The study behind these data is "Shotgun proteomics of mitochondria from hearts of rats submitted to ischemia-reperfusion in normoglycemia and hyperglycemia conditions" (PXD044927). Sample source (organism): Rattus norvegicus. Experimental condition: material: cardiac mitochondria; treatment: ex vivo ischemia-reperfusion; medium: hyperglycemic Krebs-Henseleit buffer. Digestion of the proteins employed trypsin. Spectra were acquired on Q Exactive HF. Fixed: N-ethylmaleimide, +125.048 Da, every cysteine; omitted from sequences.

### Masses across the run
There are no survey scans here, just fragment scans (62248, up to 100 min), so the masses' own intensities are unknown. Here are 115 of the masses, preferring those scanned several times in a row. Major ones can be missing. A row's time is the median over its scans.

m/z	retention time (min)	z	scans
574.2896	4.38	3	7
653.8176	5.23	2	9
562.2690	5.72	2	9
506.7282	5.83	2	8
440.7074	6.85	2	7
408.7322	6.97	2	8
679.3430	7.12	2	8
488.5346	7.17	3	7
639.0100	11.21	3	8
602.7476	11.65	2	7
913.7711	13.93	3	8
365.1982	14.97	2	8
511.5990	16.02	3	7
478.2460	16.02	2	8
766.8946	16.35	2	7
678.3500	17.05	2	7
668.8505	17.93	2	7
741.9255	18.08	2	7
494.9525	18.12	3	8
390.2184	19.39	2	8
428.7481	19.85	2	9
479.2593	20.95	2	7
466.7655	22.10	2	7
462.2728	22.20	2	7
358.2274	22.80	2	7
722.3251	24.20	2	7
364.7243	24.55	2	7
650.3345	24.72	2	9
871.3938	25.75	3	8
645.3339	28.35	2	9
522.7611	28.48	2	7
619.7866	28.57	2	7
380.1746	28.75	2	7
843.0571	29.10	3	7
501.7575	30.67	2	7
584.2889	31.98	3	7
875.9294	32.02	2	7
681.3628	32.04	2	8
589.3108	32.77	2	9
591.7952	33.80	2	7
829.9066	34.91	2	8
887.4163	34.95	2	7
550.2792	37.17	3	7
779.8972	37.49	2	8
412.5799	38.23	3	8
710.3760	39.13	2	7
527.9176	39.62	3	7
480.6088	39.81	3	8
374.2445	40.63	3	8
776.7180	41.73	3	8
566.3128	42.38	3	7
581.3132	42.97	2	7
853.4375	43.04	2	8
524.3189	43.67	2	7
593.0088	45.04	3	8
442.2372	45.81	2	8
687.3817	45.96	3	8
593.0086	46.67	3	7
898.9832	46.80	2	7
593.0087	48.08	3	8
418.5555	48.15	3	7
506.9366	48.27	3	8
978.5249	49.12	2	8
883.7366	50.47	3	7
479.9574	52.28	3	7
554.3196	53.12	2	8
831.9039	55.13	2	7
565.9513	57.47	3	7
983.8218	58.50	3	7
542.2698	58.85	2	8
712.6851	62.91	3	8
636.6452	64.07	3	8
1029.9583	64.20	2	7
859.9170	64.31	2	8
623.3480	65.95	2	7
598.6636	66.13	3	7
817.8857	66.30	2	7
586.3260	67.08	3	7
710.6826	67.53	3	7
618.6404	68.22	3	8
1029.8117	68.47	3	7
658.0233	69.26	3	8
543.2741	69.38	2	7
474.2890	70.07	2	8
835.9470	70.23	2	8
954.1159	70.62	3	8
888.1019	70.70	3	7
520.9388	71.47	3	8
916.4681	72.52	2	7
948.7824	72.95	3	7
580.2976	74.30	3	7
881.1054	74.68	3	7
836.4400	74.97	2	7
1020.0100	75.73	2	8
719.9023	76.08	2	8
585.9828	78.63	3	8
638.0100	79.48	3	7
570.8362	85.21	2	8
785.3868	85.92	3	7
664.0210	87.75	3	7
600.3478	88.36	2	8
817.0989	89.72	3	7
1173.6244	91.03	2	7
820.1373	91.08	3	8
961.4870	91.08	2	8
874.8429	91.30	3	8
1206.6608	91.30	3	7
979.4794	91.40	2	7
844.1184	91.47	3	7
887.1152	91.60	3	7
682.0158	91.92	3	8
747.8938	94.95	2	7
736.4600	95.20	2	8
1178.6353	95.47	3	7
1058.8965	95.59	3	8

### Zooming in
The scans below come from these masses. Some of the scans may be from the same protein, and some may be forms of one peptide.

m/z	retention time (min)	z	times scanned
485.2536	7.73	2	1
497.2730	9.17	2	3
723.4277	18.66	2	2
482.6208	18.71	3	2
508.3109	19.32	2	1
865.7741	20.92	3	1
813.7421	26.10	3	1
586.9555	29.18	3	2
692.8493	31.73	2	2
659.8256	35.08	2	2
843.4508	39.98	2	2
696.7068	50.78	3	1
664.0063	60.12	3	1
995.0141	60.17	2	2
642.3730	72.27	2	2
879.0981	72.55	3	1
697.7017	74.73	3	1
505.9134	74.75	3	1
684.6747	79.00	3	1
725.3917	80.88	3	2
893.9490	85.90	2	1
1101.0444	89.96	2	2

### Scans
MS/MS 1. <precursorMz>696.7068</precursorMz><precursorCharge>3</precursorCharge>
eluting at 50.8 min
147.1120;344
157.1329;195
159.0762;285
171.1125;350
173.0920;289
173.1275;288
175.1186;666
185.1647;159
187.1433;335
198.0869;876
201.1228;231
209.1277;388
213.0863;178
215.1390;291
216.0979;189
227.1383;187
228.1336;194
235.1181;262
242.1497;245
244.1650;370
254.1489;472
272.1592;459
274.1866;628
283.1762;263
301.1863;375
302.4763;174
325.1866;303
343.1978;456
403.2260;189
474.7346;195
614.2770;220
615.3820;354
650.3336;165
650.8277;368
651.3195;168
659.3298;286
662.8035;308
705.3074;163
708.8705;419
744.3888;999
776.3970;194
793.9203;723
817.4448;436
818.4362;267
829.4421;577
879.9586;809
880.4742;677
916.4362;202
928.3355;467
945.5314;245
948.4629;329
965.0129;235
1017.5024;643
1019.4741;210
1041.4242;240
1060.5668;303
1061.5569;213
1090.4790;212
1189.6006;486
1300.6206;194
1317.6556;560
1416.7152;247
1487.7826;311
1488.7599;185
ID: GTGLTAVAVQEDKSDVIEVR at M+1 [almost certain, 99%]
Interpreted peaks:
- b2, 159.0762
- internal GL, 171.1125
- internal TA, 173.0920
- y1, 175.1186
- internal LT-28, 187.1433
- b3-18, 198.0869
- internal LT, 215.1390
- b3, 216.0979
- internal VQ, 228.1336
- internal AVA, 242.1497
- internal TGL-18, 254.1489
- internal TGL, 272.1592
- y2, 274.1866
- internal GLTA, 343.1978
- y3, 403.2260
- y5, 615.3820
- y11-18^2+, 650.3336
- y11-17^2+, 650.8277
- y11^2+, 659.3298
- y12^2+, 708.8705
- y13^2+, 744.3888
- y14^2+, 793.9203
- y7, 817.4448
- y15^2+, 829.4421
- y16^2+, 879.9586
- b10-18, 880.4742
- y8, 945.5314
- y18^2+, 965.0129
- y9, 1060.5668
- y10, 1189.6006
- y11-17, 1300.6206
- y11, 1317.6556
- y12, 1416.7152
- y13, 1487.7826

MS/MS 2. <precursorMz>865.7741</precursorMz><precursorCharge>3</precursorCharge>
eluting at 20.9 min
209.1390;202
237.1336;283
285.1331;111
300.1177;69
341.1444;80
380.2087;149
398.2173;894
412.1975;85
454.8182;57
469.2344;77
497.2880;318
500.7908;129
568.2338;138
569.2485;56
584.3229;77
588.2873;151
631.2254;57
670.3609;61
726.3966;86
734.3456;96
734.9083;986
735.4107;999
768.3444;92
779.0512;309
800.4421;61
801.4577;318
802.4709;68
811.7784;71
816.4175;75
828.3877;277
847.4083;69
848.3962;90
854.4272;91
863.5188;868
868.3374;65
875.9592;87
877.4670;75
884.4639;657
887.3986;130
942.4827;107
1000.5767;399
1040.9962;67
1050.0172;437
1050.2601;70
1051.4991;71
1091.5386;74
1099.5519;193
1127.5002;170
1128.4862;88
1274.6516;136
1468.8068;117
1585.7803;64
ID: LFHVSEDPSDPNEKHPNLVHKR [highly likely, 90%]
Interpreted peaks:
- internal HV-28, 209.1390
- internal HV, 237.1336
- internal FH, 285.1331
- internal DPS, 300.1177
- internal PNE, 341.1444
- b3-18, 380.2087
- b3, 398.2173
- b4, 497.2880
- y8^2+, 500.7908
- b5, 584.3229
- y12-17^2+, 726.3966
- y12^2+, 734.9083
- y12^2+ isotope, 735.4107
- y20^3+, 779.0512
- b7, 828.3877
- y7, 863.5188
- y15-17^2+, 875.9592
- y15^2+, 884.4639
- y8, 1000.5767
- y18-18^2+, 1040.9962
- y18^2+, 1050.0172
- y19^2+, 1099.5519
- b10, 1127.5002
- y12, 1468.8068

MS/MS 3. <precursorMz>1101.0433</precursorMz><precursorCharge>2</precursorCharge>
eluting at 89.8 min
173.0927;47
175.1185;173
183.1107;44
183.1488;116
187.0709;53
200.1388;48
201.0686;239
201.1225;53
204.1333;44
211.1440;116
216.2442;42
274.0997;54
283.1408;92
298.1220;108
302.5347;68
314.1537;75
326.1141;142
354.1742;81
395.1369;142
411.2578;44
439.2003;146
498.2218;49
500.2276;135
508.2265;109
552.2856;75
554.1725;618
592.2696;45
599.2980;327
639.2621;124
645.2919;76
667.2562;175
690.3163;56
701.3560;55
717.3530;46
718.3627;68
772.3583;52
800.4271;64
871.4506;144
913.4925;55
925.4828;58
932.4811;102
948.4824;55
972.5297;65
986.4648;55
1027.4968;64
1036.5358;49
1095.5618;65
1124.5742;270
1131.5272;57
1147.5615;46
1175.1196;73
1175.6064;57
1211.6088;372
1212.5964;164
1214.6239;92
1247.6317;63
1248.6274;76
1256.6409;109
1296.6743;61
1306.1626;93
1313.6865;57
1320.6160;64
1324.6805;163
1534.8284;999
ID: CPCLPLLSPSLLDVPCR [almost certain, 99%]
Interpreted peaks:
- y1, 175.1185
- internal LS-18, 183.1107
- internal LP-28, 183.1488
- a1, 201.0686
- internal LS, 201.1225
- internal LP, 211.1440
- a2, 298.1220
- b2, 326.1141
- internal PLLS, 411.2578
- internal PCL, 439.2003
- y3, 500.2276
- internal CLPL, 552.2856
- b3, 554.1725
- y4, 599.2980
- a4, 639.2621
- b4, 667.2562
- y9, 1124.5742
- y10, 1211.6088
- y11, 1324.6805
- y13, 1534.8284

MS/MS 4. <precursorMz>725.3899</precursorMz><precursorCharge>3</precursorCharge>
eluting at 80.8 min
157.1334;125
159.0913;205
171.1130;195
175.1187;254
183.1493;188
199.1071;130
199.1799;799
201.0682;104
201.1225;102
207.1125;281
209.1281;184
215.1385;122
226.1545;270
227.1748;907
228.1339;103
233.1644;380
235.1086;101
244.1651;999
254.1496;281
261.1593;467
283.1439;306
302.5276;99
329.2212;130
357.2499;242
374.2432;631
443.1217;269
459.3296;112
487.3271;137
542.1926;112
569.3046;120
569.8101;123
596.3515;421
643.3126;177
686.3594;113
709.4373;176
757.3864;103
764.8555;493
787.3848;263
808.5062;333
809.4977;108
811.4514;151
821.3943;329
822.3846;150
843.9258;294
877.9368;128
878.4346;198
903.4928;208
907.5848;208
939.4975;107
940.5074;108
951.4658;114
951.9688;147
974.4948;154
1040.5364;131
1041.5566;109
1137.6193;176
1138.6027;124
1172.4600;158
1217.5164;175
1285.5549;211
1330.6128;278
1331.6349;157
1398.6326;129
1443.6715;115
ID: unassigned

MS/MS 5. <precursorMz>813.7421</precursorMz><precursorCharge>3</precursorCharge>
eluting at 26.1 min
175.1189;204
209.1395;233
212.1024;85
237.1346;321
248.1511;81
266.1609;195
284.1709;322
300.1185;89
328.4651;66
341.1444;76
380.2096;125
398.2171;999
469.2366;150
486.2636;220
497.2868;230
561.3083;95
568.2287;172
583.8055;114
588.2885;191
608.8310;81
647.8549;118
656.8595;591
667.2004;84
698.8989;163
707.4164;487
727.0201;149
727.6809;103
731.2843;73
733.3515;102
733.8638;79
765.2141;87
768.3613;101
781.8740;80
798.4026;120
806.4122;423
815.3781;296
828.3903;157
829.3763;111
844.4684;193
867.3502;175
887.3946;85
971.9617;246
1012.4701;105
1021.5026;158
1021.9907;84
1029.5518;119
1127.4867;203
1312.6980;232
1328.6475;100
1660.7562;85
Relative to scan 2, this peptide measures about 156.10 Da lighter. Shared peaks include that scan's b3, b4, b7 and b10. Shifted by that mass, divided by the ion's charge: scan 2's y7 to 707.4164 (y6 here), y8 to 844.4684 (y7 here), y12 to 1312.6980 (y11 here), y12^2+ to 656.8595 (y11^2+ here), y15^2+ to 806.4122 (y14^2+ here).
ID: LFHVSEDPSDPNEKHPNLVHK [highly likely, 90%]
Interpreted peaks:
- internal HV-28, 209.1395
- internal PN, 212.1024
- internal HV, 237.1346
- y2-18, 266.1609
- y2, 284.1709
- internal DPS, 300.1185
- internal PNE, 341.1444
- b3-18, 380.2096
- b3, 398.2171
- internal PNEK, 469.2366
- b4, 497.2868
- internal PNLVH, 561.3083
- y11-18^2+, 647.8549
- y11^2+, 656.8595
- y6, 707.4164
- y19^3+, 727.0201
- y14^2+, 806.4122
- b7, 828.3903
- y7, 844.4684
- y17^2+, 971.9617
- b9, 1012.4701
- y18^2+, 1021.5026
- b10, 1127.4867
- y11, 1312.6980

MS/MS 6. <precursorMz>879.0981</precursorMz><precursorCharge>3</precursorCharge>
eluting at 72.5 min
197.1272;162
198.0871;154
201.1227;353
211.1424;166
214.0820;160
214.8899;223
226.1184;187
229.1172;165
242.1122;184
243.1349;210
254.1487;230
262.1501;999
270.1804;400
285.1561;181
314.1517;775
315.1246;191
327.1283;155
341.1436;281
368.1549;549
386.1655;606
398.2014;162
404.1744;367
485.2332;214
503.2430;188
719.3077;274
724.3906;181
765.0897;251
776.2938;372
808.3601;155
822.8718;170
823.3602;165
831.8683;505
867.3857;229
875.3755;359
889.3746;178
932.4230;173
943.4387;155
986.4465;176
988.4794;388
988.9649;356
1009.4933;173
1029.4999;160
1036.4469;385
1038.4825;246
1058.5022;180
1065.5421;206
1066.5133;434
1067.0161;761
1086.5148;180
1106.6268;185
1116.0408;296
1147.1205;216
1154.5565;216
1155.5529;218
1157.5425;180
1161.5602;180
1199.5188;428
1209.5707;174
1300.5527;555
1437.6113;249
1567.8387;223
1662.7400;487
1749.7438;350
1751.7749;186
ID: SGSTAVGVLISPQHTYFINCGDSR at M+1 [almost certain, 99%]
Interpreted peaks:
- internal IS, 201.1227
- b3-18, 214.0820
- internal PQ, 226.1184
- y2, 262.1501
- internal GVL, 270.1804
- b4-18, 315.1246
- b5-18, 386.1655
- b5, 404.1744
- b6-18, 485.2332
- b6, 503.2430
- y11^2+, 719.3077
- y6, 776.2938
- y13-18^2+, 822.8718
- y13-17^2+, 823.3602
- y13^2+, 831.8683
- y14^2+, 875.3755
- y7, 889.3746
- y16^2+, 988.4794
- y17-17^2+, 1029.4999
- y8, 1036.4469
- y18^2+, 1066.5133
- y18^2+ isotope, 1067.0161
- y19^2+, 1116.0408
- y9, 1199.5188
- y10, 1300.5527
- y11, 1437.6113
- y13, 1662.7400
- y14, 1749.7438

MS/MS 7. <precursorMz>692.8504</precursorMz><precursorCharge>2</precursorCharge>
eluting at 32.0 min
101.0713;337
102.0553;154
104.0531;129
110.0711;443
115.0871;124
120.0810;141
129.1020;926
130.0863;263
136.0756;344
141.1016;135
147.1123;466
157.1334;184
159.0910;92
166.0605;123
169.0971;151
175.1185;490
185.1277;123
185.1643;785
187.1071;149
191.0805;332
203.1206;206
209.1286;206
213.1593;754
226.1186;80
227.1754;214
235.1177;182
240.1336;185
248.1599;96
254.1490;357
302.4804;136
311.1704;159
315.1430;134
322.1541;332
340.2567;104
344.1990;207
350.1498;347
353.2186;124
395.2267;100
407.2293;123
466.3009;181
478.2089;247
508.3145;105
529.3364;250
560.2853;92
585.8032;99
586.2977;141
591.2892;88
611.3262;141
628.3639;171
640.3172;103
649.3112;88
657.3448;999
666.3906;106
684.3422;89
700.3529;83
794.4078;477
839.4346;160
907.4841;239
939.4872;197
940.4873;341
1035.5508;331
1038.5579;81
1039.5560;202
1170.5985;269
ID: YWQIHPHTFR [almost certain, 99%]
Interpreted peaks:
- imm(Q), 101.0713
- imm(H), 110.0711
- imm(F), 120.0810
- imm(Y), 136.0756
- imm(W), 159.0910
- y1, 175.1185
- a2, 322.1541
- b2, 350.1498
- b3, 478.2089
- y4, 560.2853
- b4, 591.2892
- y9^2+, 611.3262
- y5-17, 640.3172
- y5, 657.3448
- p-17^2+, 684.3422
- y6, 794.4078
- y7, 907.4841
- y8, 1035.5508
Probable co-eluting peptide: VIMVTGDHPITAK, charge 2, m/z 691.38; its peaks: y1 147.1123, b2 213.1593, b3 344.1990, y5 529.3364, y6 666.3906, y9 939.4872, y10 1038.5579

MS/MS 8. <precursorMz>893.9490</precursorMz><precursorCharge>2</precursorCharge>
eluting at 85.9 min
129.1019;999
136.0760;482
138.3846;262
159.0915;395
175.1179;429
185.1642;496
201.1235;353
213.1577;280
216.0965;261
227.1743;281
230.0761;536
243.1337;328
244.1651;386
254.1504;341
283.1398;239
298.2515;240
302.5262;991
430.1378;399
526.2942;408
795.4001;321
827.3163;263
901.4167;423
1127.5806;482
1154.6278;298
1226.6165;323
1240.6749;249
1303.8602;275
ID: DNMSVILICFPNAPK [highly likely, 90%]
Interpreted peaks:
- y1-18, 129.1019
- b2, 230.0761
- y2, 244.1651
- internal PNA, 283.1398
- b4-18, 430.1378
- y5, 526.2942
- y7, 901.4167
- y9, 1127.5806
- y10, 1240.6749

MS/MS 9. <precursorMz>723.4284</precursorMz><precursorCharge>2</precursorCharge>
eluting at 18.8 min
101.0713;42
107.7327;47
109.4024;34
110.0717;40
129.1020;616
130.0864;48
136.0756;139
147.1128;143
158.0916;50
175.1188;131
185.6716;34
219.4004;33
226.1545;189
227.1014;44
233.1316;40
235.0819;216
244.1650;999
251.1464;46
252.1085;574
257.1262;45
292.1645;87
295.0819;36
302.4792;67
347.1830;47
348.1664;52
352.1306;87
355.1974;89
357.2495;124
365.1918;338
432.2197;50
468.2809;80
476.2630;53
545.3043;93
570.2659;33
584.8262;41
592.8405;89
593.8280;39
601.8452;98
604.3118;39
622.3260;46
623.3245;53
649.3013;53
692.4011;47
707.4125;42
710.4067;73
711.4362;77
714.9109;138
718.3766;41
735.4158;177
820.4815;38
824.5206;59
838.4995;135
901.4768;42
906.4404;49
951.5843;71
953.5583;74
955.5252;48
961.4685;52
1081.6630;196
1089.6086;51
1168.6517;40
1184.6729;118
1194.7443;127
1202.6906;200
ID: NHLKELPEKLPK [almost certain, 99%]
Interpreted peaks:
- imm(H), 110.0717
- y1-18, 129.1020
- y1-17, 130.0864
- y1, 147.1128
- y2-18, 226.1545
- internal PE, 227.1014
- b2-17, 235.0819
- y2, 244.1650
- b2, 252.1085
- b3-18, 347.1830
- b3-17, 348.1664
- internal PEK, 355.1974
- y3, 357.2495
- b3, 365.1918
- y8-18^2+, 468.2809
- b4-17, 476.2630
- b9^2+, 545.3043
- b10-18^2+, 592.8405
- b10^2+, 601.8452
- b5-18, 604.3118
- b5, 622.3260
- y6, 711.4362
- p-17^2+, 714.9109
- b6-17, 718.3766
- b6, 735.4158
- y7, 824.5206
- y8, 953.5583
- y9, 1081.6630
- b9, 1089.6086
- b10-18, 1184.6729
- y10, 1194.7443
- b10, 1202.6906

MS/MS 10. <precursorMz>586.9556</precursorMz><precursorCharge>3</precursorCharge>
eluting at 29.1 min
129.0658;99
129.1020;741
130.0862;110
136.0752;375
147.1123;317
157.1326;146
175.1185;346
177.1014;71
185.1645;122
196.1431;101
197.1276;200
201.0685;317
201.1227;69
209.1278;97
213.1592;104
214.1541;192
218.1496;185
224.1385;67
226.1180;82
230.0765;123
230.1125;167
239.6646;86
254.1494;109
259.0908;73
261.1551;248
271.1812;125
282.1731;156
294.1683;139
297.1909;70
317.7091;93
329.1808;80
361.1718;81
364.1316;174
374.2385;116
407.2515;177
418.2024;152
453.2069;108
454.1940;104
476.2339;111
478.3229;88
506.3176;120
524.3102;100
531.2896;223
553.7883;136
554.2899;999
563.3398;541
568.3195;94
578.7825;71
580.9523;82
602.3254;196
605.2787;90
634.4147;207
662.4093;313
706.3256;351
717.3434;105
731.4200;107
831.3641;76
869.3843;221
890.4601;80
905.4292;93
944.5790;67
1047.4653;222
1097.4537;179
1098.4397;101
ID: QINDLKSENDALNER [highly likely, 90%]
Interpreted peaks:
- y1, 175.1185
- a2, 214.1541
- b2-18, 224.1385
- y3, 418.2024
- b4-18, 453.2069
- b4-17, 454.1940
- y4, 531.2896
- p-18^3+, 580.9523
- y5, 602.3254
- y6, 717.3434
- y9, 1047.4653

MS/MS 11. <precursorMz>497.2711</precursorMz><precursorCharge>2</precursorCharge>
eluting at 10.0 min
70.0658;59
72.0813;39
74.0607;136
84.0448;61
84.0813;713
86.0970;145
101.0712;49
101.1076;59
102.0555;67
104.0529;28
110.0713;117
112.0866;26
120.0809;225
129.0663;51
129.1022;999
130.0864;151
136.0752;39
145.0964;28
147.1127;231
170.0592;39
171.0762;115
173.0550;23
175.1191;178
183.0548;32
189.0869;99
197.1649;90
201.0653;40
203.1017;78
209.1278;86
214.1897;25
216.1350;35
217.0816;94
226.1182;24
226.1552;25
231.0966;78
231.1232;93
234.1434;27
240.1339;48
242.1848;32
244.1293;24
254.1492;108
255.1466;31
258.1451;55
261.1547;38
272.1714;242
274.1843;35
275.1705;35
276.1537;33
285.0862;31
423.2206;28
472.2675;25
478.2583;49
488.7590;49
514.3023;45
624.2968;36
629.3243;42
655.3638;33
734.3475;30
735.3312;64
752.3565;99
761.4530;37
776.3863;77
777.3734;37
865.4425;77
ID: KIQNSFEK [almost certain, 99%]
Interpreted peaks:
- imm(E-18), 84.0448
- imm(K-17), 84.0813
- imm(L/I), 86.0970
- imm(Q), 101.0712
- a1, 101.1076
- imm(E), 102.0555
- imm(F), 120.0809
- y1-18, 129.1022
- y1-17, 130.0864
- y1, 147.1127
- a2, 214.1897
- b2, 242.1848
- y2-18, 258.1451
- y2, 276.1537
- y3, 423.2206
- p-17^2+, 488.7590
- y5, 624.2968
- y6-18, 734.3475
- y6-17, 735.3312
- y6, 752.3565
- y7, 865.4425

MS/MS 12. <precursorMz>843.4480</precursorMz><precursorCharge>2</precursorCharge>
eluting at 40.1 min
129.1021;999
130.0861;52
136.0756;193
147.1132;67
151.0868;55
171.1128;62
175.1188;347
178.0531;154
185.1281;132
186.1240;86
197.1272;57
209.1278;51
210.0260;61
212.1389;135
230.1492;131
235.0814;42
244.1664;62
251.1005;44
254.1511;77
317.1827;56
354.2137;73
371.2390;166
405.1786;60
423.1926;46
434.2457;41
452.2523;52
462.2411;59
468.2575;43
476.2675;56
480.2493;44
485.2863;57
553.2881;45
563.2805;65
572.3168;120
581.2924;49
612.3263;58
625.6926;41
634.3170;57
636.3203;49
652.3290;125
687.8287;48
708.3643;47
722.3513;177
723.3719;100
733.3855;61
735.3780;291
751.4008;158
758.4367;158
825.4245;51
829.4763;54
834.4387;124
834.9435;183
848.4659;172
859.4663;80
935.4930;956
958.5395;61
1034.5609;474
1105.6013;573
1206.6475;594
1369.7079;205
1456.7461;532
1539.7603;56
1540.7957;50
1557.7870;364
ID: KTSYTAVSLYSNPVR [almost certain, 99%]
Interpreted peaks:
- imm(Y), 136.0756
- internal AV, 171.1128
- y1, 175.1188
- internal PV, 197.1272
- b2-18, 212.1389
- b2, 230.1492
- internal SY, 251.1005
- b3, 317.1827
- y3-17, 354.2137
- y3, 371.2390
- a4, 452.2523
- b4-18, 462.2411
- y8^2+, 468.2575
- b9^2+, 476.2675
- b4, 480.2493
- y4, 485.2863
- b5-18, 563.2805
- y5, 572.3168
- b5, 581.2924
- b6-18, 634.3170
- b6, 652.3290
- b7-18, 733.3855
- y6, 735.3780
- b7, 751.4008
- p-18^2+, 834.4387
- p-17^2+, 834.9435
- y7, 848.4659
- y8, 935.4930
- y9, 1034.5609
- y10, 1105.6013
- y11, 1206.6475
- y12, 1369.7079
- y13, 1456.7461
- y14-18, 1539.7603
- y14, 1557.7870

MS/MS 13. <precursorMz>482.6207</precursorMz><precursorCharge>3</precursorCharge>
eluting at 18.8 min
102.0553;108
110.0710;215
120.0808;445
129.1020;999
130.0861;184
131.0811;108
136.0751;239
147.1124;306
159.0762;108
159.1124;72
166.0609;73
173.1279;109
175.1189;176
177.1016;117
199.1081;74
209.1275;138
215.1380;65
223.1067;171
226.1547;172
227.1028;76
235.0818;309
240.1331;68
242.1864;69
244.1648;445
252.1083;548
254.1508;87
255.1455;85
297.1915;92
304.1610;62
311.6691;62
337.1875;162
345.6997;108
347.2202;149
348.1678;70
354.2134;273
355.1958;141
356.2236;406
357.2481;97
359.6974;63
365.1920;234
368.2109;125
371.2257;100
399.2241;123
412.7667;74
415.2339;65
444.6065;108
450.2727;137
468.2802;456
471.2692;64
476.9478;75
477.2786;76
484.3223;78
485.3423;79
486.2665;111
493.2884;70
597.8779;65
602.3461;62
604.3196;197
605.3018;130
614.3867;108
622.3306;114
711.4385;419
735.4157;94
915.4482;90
Same neutral mass as scan 9, in a different charge state and at about the same time. Recurring here: scan 9's b2, b3, b5, b6, y1, y2, y3 and y6.
ID: NHLKELPEKLPK [almost certain, 99%]
Interpreted peaks:
- imm(E), 102.0553
- imm(H), 110.0710
- y1-18, 129.1020
- y1-17, 130.0861
- y1, 147.1124
- internal PE-28, 199.1081
- y2-18, 226.1547
- internal PE, 227.1028
- b2-17, 235.0818
- internal LK, 242.1864
- y2, 244.1648
- b2, 252.1083
- b5^2+, 311.6691
- internal PEK-18, 337.1875
- y6-18^2+, 347.2202
- b3-17, 348.1678
- internal PEK, 355.1958
- y6^2+, 356.2236
- y3, 357.2481
- b6-17^2+, 359.6974
- b3, 365.1920
- b6^2+, 368.2109
- internal LKE, 371.2257
- y7^2+, 412.7667
- y11^3+, 444.6065
- y8-18^2+, 468.2802
- p-17^3+, 476.9478
- p-17^3+ isotope, 477.2786
- y4, 485.3423
- b4, 493.2884
- y10^2+, 597.8779
- b5-18, 604.3196
- b5-17, 605.3018
- y5, 614.3867
- b5, 622.3306
- y6, 711.4385
- b6, 735.4157

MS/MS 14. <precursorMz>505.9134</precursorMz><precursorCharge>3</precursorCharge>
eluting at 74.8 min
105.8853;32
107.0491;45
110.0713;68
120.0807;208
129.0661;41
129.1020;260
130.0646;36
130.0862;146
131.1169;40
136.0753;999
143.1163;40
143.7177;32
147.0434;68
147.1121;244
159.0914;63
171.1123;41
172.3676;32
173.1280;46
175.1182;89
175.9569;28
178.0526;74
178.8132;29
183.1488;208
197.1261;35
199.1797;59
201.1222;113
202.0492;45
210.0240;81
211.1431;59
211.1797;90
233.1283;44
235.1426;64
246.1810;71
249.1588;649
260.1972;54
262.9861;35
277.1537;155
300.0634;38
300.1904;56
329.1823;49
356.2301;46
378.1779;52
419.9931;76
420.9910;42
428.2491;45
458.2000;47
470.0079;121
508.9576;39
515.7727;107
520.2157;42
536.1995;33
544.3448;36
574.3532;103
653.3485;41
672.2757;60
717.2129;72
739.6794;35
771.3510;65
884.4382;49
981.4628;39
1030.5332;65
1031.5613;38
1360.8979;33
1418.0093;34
ID: unknown

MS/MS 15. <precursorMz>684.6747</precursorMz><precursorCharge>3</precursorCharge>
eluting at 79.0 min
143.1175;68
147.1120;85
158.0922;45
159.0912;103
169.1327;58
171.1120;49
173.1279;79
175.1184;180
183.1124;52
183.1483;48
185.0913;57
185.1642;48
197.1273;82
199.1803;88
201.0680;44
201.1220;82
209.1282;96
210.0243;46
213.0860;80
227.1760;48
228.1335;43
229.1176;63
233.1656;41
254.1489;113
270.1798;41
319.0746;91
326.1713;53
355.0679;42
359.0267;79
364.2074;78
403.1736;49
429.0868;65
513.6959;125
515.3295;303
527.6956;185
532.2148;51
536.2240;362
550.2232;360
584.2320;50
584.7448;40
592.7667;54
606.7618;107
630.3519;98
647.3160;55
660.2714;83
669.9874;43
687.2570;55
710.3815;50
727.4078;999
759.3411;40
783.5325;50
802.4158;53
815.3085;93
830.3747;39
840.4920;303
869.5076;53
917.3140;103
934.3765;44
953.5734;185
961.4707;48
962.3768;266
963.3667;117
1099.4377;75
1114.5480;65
ID: CYGHTQFHLLPDILNR [almost certain, 99%]
Interpreted peaks:
- y1-17, 158.0922
- y1, 175.1184
- internal PD-28, 185.0913
- internal LL-28, 199.1803
- a1, 201.0680
- internal DI-28, 201.1220
- internal PD, 213.0860
- internal LL, 227.1760
- internal LN, 228.1335
- internal DI, 229.1176
- internal LPD, 326.1713
- y6^2+, 364.2074
- y4, 515.3295
- b8^2+, 550.2232
- b9^2+, 606.7618
- y5, 630.3519
- b5, 687.2570
- y6-17, 710.3815
- y6, 727.4078
- b6, 815.3085
- y7, 840.4920
- y8, 953.5734
- b7, 962.3768
- b8, 1099.4377

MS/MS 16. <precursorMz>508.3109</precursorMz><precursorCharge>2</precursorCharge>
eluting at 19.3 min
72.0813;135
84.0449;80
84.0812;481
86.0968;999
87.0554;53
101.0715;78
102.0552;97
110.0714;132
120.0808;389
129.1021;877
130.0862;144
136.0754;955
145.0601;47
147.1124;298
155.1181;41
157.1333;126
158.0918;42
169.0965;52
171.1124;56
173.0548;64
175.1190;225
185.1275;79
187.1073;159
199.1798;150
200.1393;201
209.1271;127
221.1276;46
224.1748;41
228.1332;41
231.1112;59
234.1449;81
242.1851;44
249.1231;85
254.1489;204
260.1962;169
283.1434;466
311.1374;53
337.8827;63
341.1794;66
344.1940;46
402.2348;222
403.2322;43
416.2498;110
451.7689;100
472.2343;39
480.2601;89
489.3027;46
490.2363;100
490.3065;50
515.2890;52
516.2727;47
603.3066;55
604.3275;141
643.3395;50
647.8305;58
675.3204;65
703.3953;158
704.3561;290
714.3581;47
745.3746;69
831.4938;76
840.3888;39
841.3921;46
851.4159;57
ID: IAKVDAASLK [almost certain, 99%]
Interpreted peaks:
- imm(V), 72.0813
- imm(K-17), 84.0812
- imm(L/I), 86.0968
- y1-18, 129.1021
- y1-17, 130.0862
- y1, 147.1124
- a2, 157.1333
- b2, 185.1275
- y2-18, 242.1851
- y2, 260.1962
- y8^2+, 416.2498
- y9^2+, 451.7689
- y5, 489.3027
- y6, 604.3275
- y7, 703.3953
- y8, 831.4938

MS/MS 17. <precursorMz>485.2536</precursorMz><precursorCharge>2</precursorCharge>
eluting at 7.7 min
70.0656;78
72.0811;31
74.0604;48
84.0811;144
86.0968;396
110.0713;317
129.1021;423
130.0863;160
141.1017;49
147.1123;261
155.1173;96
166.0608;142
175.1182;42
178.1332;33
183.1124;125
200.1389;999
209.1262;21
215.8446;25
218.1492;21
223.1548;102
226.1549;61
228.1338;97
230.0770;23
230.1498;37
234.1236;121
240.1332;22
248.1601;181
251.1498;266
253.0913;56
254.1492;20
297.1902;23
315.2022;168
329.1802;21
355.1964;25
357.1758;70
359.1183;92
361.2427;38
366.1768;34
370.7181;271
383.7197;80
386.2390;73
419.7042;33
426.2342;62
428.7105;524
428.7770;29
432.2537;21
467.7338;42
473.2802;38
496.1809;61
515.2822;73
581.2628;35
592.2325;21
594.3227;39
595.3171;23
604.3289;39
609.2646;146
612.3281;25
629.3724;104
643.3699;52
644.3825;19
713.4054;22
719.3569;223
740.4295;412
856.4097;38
ID: LHDNEITK [almost certain, 99%]
Interpreted peaks:
- imm(T), 74.0604
- imm(K-17), 84.0811
- imm(L/I), 86.0968
- imm(H), 110.0713
- y1-18, 129.1021
- y1-17, 130.0863
- y1, 147.1123
- a2, 223.1548
- y2-18, 230.1498
- y2, 248.1601
- b2, 251.1498
- internal NEI, 357.1758
- internal DNE, 359.1183
- y3, 361.2427
- b3, 366.1768
- y7-18^2+, 419.7042
- y7^2+, 428.7105
- internal HDNE, 496.1809
- a5, 581.2628
- b5-17, 592.2325
- y5, 604.3289
- b5, 609.2646
- y6, 719.3569
- y7, 856.4097
Probable co-eluting peptide: NIPKEAPAK, charge 2, m/z 484.28; its peaks: y2 218.1492, b2 228.1338, y3 315.2022, y4 386.2390, y5 515.2822, y7 740.4295

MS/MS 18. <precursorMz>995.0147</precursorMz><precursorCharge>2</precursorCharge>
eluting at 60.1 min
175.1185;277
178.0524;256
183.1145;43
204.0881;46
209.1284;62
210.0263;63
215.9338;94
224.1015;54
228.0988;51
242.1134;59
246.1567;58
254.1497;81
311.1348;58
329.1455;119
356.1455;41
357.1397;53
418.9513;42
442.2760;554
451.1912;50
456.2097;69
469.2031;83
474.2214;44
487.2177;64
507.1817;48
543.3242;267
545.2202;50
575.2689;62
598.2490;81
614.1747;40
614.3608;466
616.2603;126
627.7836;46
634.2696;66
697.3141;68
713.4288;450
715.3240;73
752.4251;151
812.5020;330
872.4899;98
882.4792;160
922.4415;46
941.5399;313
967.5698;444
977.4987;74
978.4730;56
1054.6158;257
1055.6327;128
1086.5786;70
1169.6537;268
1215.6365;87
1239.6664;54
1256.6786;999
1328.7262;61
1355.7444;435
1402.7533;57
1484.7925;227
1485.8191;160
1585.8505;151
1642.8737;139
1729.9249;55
ID: ASTSGTEVSDLEVVATPVAR [almost certain, 99%]
Interpreted peaks:
- y1, 175.1185
- b3-18, 242.1134
- y2, 246.1567
- b4-18, 329.1455
- y4, 442.2760
- b6-18, 487.2177
- y5, 543.3242
- y6, 614.3608
- b7-18, 616.2603
- b7, 634.2696
- y7, 713.4288
- b8-18, 715.3240
- y8, 812.5020
- y9, 941.5399
- y10, 1054.6158
- y11, 1169.6537
- y12-17, 1239.6664
- y12, 1256.6786
- y13, 1355.7444
- y14, 1484.7925
- y15, 1585.8505
- y16, 1642.8737
- y17, 1729.9249

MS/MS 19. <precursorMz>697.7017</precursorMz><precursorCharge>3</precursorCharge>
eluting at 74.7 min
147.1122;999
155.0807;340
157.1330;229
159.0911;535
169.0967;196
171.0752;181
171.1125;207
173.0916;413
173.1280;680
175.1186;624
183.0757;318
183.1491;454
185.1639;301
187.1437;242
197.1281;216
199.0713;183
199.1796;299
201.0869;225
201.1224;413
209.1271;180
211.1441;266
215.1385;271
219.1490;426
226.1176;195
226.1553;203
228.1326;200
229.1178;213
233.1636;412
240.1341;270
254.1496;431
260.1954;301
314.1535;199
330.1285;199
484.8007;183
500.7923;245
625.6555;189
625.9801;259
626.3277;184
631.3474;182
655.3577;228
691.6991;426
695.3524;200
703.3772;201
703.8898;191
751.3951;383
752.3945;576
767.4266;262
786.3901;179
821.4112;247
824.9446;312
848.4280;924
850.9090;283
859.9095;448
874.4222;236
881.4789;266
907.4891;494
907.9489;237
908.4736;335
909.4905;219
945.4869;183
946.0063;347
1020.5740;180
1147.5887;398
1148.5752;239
ID: EAELDKYLENRVEEIIK [almost certain, 99%]
Interpreted peaks:
- y1, 147.1122
- a2, 173.0916
- b2-18, 183.0757
- y3^2+, 187.1437
- b2, 201.0869
- y2, 260.1954
- b3, 330.1285
- y8^2+, 500.7923
- p-18^3+, 691.6991
- y11^2+, 703.3772
- y12^2+, 767.4266
- b13-18^2+, 786.3901
- y13^2+, 824.9446
- b14-18^2+, 850.9090
- b14^2+, 859.9095
- y14^2+, 881.4789
- b15-17^2+, 907.9489
- y15^2+, 946.0063

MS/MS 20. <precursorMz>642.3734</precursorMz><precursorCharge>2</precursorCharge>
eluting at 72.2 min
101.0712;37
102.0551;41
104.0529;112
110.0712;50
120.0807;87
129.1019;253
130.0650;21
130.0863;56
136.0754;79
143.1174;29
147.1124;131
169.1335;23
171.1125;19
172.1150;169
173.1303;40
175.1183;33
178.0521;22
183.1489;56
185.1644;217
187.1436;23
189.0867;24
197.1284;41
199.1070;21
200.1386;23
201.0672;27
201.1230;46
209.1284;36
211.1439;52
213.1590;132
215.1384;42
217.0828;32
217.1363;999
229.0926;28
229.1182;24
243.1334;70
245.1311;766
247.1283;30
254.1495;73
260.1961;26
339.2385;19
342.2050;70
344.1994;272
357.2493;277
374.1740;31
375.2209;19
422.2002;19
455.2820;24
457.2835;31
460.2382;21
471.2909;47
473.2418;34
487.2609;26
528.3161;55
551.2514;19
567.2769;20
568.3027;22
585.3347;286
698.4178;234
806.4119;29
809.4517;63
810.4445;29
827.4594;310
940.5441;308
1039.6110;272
ID: MIVIELGGNPLK [almost certain, 99%]
Interpreted peaks:
- imm(E), 102.0551
- imm(M), 104.0529
- y1-18, 129.1019
- y1-17, 130.0863
- internal LG-28, 143.1174
- y1, 147.1124
- internal LG, 171.1125
- internal PL-28, 183.1489
- internal IV-28, 185.1644
- internal PL, 211.1439
- internal IV, 213.1590
- internal IE-28, 215.1384
- a2, 217.1363
- internal GGN, 229.0926
- internal IE, 243.1334
- b2, 245.1311
- y2, 260.1961
- y3-18, 339.2385
- b3, 344.1994
- y3, 357.2493
- internal IVIE, 455.2820
- b4, 457.2835
- y4, 471.2909
- y5, 528.3161
- y6-17, 568.3027
- y6, 585.3347
- y7, 698.4178
- y8-18, 809.4517
- y8, 827.4594
- y9, 940.5441
- y10, 1039.6110

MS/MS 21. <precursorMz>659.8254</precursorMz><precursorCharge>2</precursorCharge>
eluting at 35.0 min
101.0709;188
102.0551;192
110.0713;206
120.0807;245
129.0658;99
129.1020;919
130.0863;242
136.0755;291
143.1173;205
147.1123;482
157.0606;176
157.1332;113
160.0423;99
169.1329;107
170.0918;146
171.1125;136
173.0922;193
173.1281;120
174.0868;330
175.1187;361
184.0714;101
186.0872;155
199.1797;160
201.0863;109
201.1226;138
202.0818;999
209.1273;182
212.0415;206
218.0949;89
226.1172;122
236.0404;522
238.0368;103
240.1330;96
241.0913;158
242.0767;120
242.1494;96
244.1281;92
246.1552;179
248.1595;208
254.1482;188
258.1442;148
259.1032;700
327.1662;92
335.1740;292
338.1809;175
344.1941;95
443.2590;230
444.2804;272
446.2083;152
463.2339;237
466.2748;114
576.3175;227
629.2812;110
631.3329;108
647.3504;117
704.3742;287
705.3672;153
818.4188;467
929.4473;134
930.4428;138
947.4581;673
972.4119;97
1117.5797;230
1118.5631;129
ID: NSGIENGALQGMK [almost certain, 99%]
Interpreted peaks:
- imm(Q), 101.0709
- imm(E), 102.0551
- internal GA, 129.0658
- y1-18, 129.1020
- y1-17, 130.0863
- internal GI-28, 143.1173
- y1, 147.1123
- internal GI, 171.1125
- a2, 174.0868
- b2-18, 184.0714
- internal QG, 186.0872
- b2, 202.0818
- internal SGI-18, 240.1330
- b3-18, 241.0913
- b3-17, 242.0767
- internal LQ, 242.1494
- internal SGI, 258.1442
- b3, 259.1032
- y3, 335.1740
- y4-17, 446.2083
- y4, 463.2339
- y5, 576.3175
- y6, 647.3504
- y7, 704.3742
- y8, 818.4188
- y9-18, 929.4473
- y9-18 isotope, 930.4428
- y9, 947.4581

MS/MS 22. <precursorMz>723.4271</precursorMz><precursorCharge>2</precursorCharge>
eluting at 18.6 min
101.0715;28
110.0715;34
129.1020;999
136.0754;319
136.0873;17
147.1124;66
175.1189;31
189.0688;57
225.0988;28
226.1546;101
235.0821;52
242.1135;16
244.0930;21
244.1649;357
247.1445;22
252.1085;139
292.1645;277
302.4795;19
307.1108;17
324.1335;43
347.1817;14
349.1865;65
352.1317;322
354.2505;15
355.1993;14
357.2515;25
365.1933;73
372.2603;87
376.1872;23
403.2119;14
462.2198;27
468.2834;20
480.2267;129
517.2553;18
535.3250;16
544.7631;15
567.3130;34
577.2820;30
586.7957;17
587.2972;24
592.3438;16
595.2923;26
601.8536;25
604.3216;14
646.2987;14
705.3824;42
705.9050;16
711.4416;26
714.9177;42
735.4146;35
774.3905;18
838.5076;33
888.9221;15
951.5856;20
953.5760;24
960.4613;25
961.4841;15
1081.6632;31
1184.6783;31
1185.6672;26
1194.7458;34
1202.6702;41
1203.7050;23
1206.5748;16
The same neutral mass as scan 13, in a different charge state and at about the same time. The peaks in common include that scan's b2, b3, b6, y1, y2, y3 and y6.
ID: NHLKELPEKLPK [almost certain, 99%]
Interpreted peaks:
- imm(H), 110.0715
- y1-18, 129.1020
- y1, 147.1124
- y2-18, 226.1546
- b2-17, 235.0821
- y2, 244.1649
- b2, 252.1085
- b3-18, 347.1817
- internal PEK, 355.1993
- y3, 357.2515
- b3, 365.1933
- y8-18^2+, 468.2834
- b10^2+, 601.8536
- b5-18, 604.3216
- y6, 711.4416
- p-17^2+, 714.9177
- b6, 735.4146
- y8, 953.5760
- y9, 1081.6632
- b10-18, 1184.6783
- b10-17, 1185.6672
- y10, 1194.7458
- b10, 1202.6702

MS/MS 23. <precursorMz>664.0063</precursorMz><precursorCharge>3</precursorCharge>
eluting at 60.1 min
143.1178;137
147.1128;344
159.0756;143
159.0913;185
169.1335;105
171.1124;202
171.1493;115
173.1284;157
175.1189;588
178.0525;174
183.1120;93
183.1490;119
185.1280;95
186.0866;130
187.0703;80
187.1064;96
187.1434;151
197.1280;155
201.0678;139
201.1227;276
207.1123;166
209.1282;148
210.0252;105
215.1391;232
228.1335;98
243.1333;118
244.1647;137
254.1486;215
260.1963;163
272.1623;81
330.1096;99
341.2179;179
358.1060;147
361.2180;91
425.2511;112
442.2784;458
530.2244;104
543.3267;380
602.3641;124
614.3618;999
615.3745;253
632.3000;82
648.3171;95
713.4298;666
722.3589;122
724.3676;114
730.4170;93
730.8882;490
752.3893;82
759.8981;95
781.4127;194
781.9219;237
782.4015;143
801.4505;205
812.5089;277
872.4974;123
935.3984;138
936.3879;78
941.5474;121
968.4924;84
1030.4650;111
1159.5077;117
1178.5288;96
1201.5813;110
ID: ASTSGTEVSDLEVVATPVAR at M+1 [highly likely, 90%]
Interpreted peaks:
- b2, 159.0756
- y1, 175.1189
- y5^2+, 272.1623
- y4-17, 425.2511
- y4, 442.2784
- y5, 543.3267
- y6, 614.3618
- y7, 713.4298
- y8, 812.5089
- b10, 935.3984
- y9, 941.5474
- b11-18, 1030.4650
- b12-18, 1159.5077

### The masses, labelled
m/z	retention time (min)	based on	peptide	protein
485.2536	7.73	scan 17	LHDNEITK	Dcn
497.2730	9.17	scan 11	KIQNSFEK	Agl
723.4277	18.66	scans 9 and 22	NHLKELPEKLPK	Dcn
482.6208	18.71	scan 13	NHLKELPEKLPK	Dcn
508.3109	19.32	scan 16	IAKVDAASLK	Dcn
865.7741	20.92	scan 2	LFHVSEDPSDPNEKHPNLVHKR	Agl
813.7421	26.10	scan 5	LFHVSEDPSDPNEKHPNLVHK	Agl
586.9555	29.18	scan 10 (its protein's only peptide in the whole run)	QINDLKSENDALNER	Mtus1 (rests on one peptide)
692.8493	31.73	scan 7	YWQIHPHTFR	Dcn
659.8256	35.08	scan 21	NSGIENGALQGMK	Dcn
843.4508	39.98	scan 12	KTSYTAVSLYSNPVR	Dcn
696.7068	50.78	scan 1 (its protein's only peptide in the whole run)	GTGLTAVAVQEDKSDVIEVR at M+1	Susd2 (rests on one peptide)
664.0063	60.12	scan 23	ASTSGTEVSDLEVVATPVAR at M+1	Mrps30
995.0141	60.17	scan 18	ASTSGTEVSDLEVVATPVAR	Mrps30
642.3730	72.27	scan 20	MIVIELGGNPLK	Dcn
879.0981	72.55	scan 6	SGSTAVGVLISPQHTYFINCGDSR at M+1	Ppm1a
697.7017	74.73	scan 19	EAELDKYLENRVEEIIK	Ppm1a
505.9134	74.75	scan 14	unknown	-
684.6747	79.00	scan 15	CYGHTQFHLLPDILNR	Mrps30
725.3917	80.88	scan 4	unknown	-
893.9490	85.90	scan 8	DNMSVILICFPNAPK	Ppm1a
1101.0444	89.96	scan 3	CPCLPLLSPSLLDVPCR	Agl

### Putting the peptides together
- Scans 2, 3, 5 and 11: 4 peptides of Glycogen debranching enzyme (Agl, A6HVA9). These scans cover residues 1053-1069 and 1330-1359 of its 1532 residues.
- Scans 6, 8 and 19: 3 peptides of Protein phosphatase 1A (Ppm1a, P20650). These scans cover residues 125-148, 282-296 and 305-321 of its 382 residues.
- Scans 7, 9, 12, 13, 16, 17, 20, 21 and 22: 7 peptides of Decorin (Dcn, Q01129). These scans cover residues 134-145, 152-159, 171-195, 228-237 and 316-340 of its 354 residues.
- Scans 15, 18 and 23: 2 peptides of Mitochondrial ribosomal protein S30 (Mrps30, A0A8I6AUY4). These scans cover residues 24-43 and 312-327 of its 467 residues.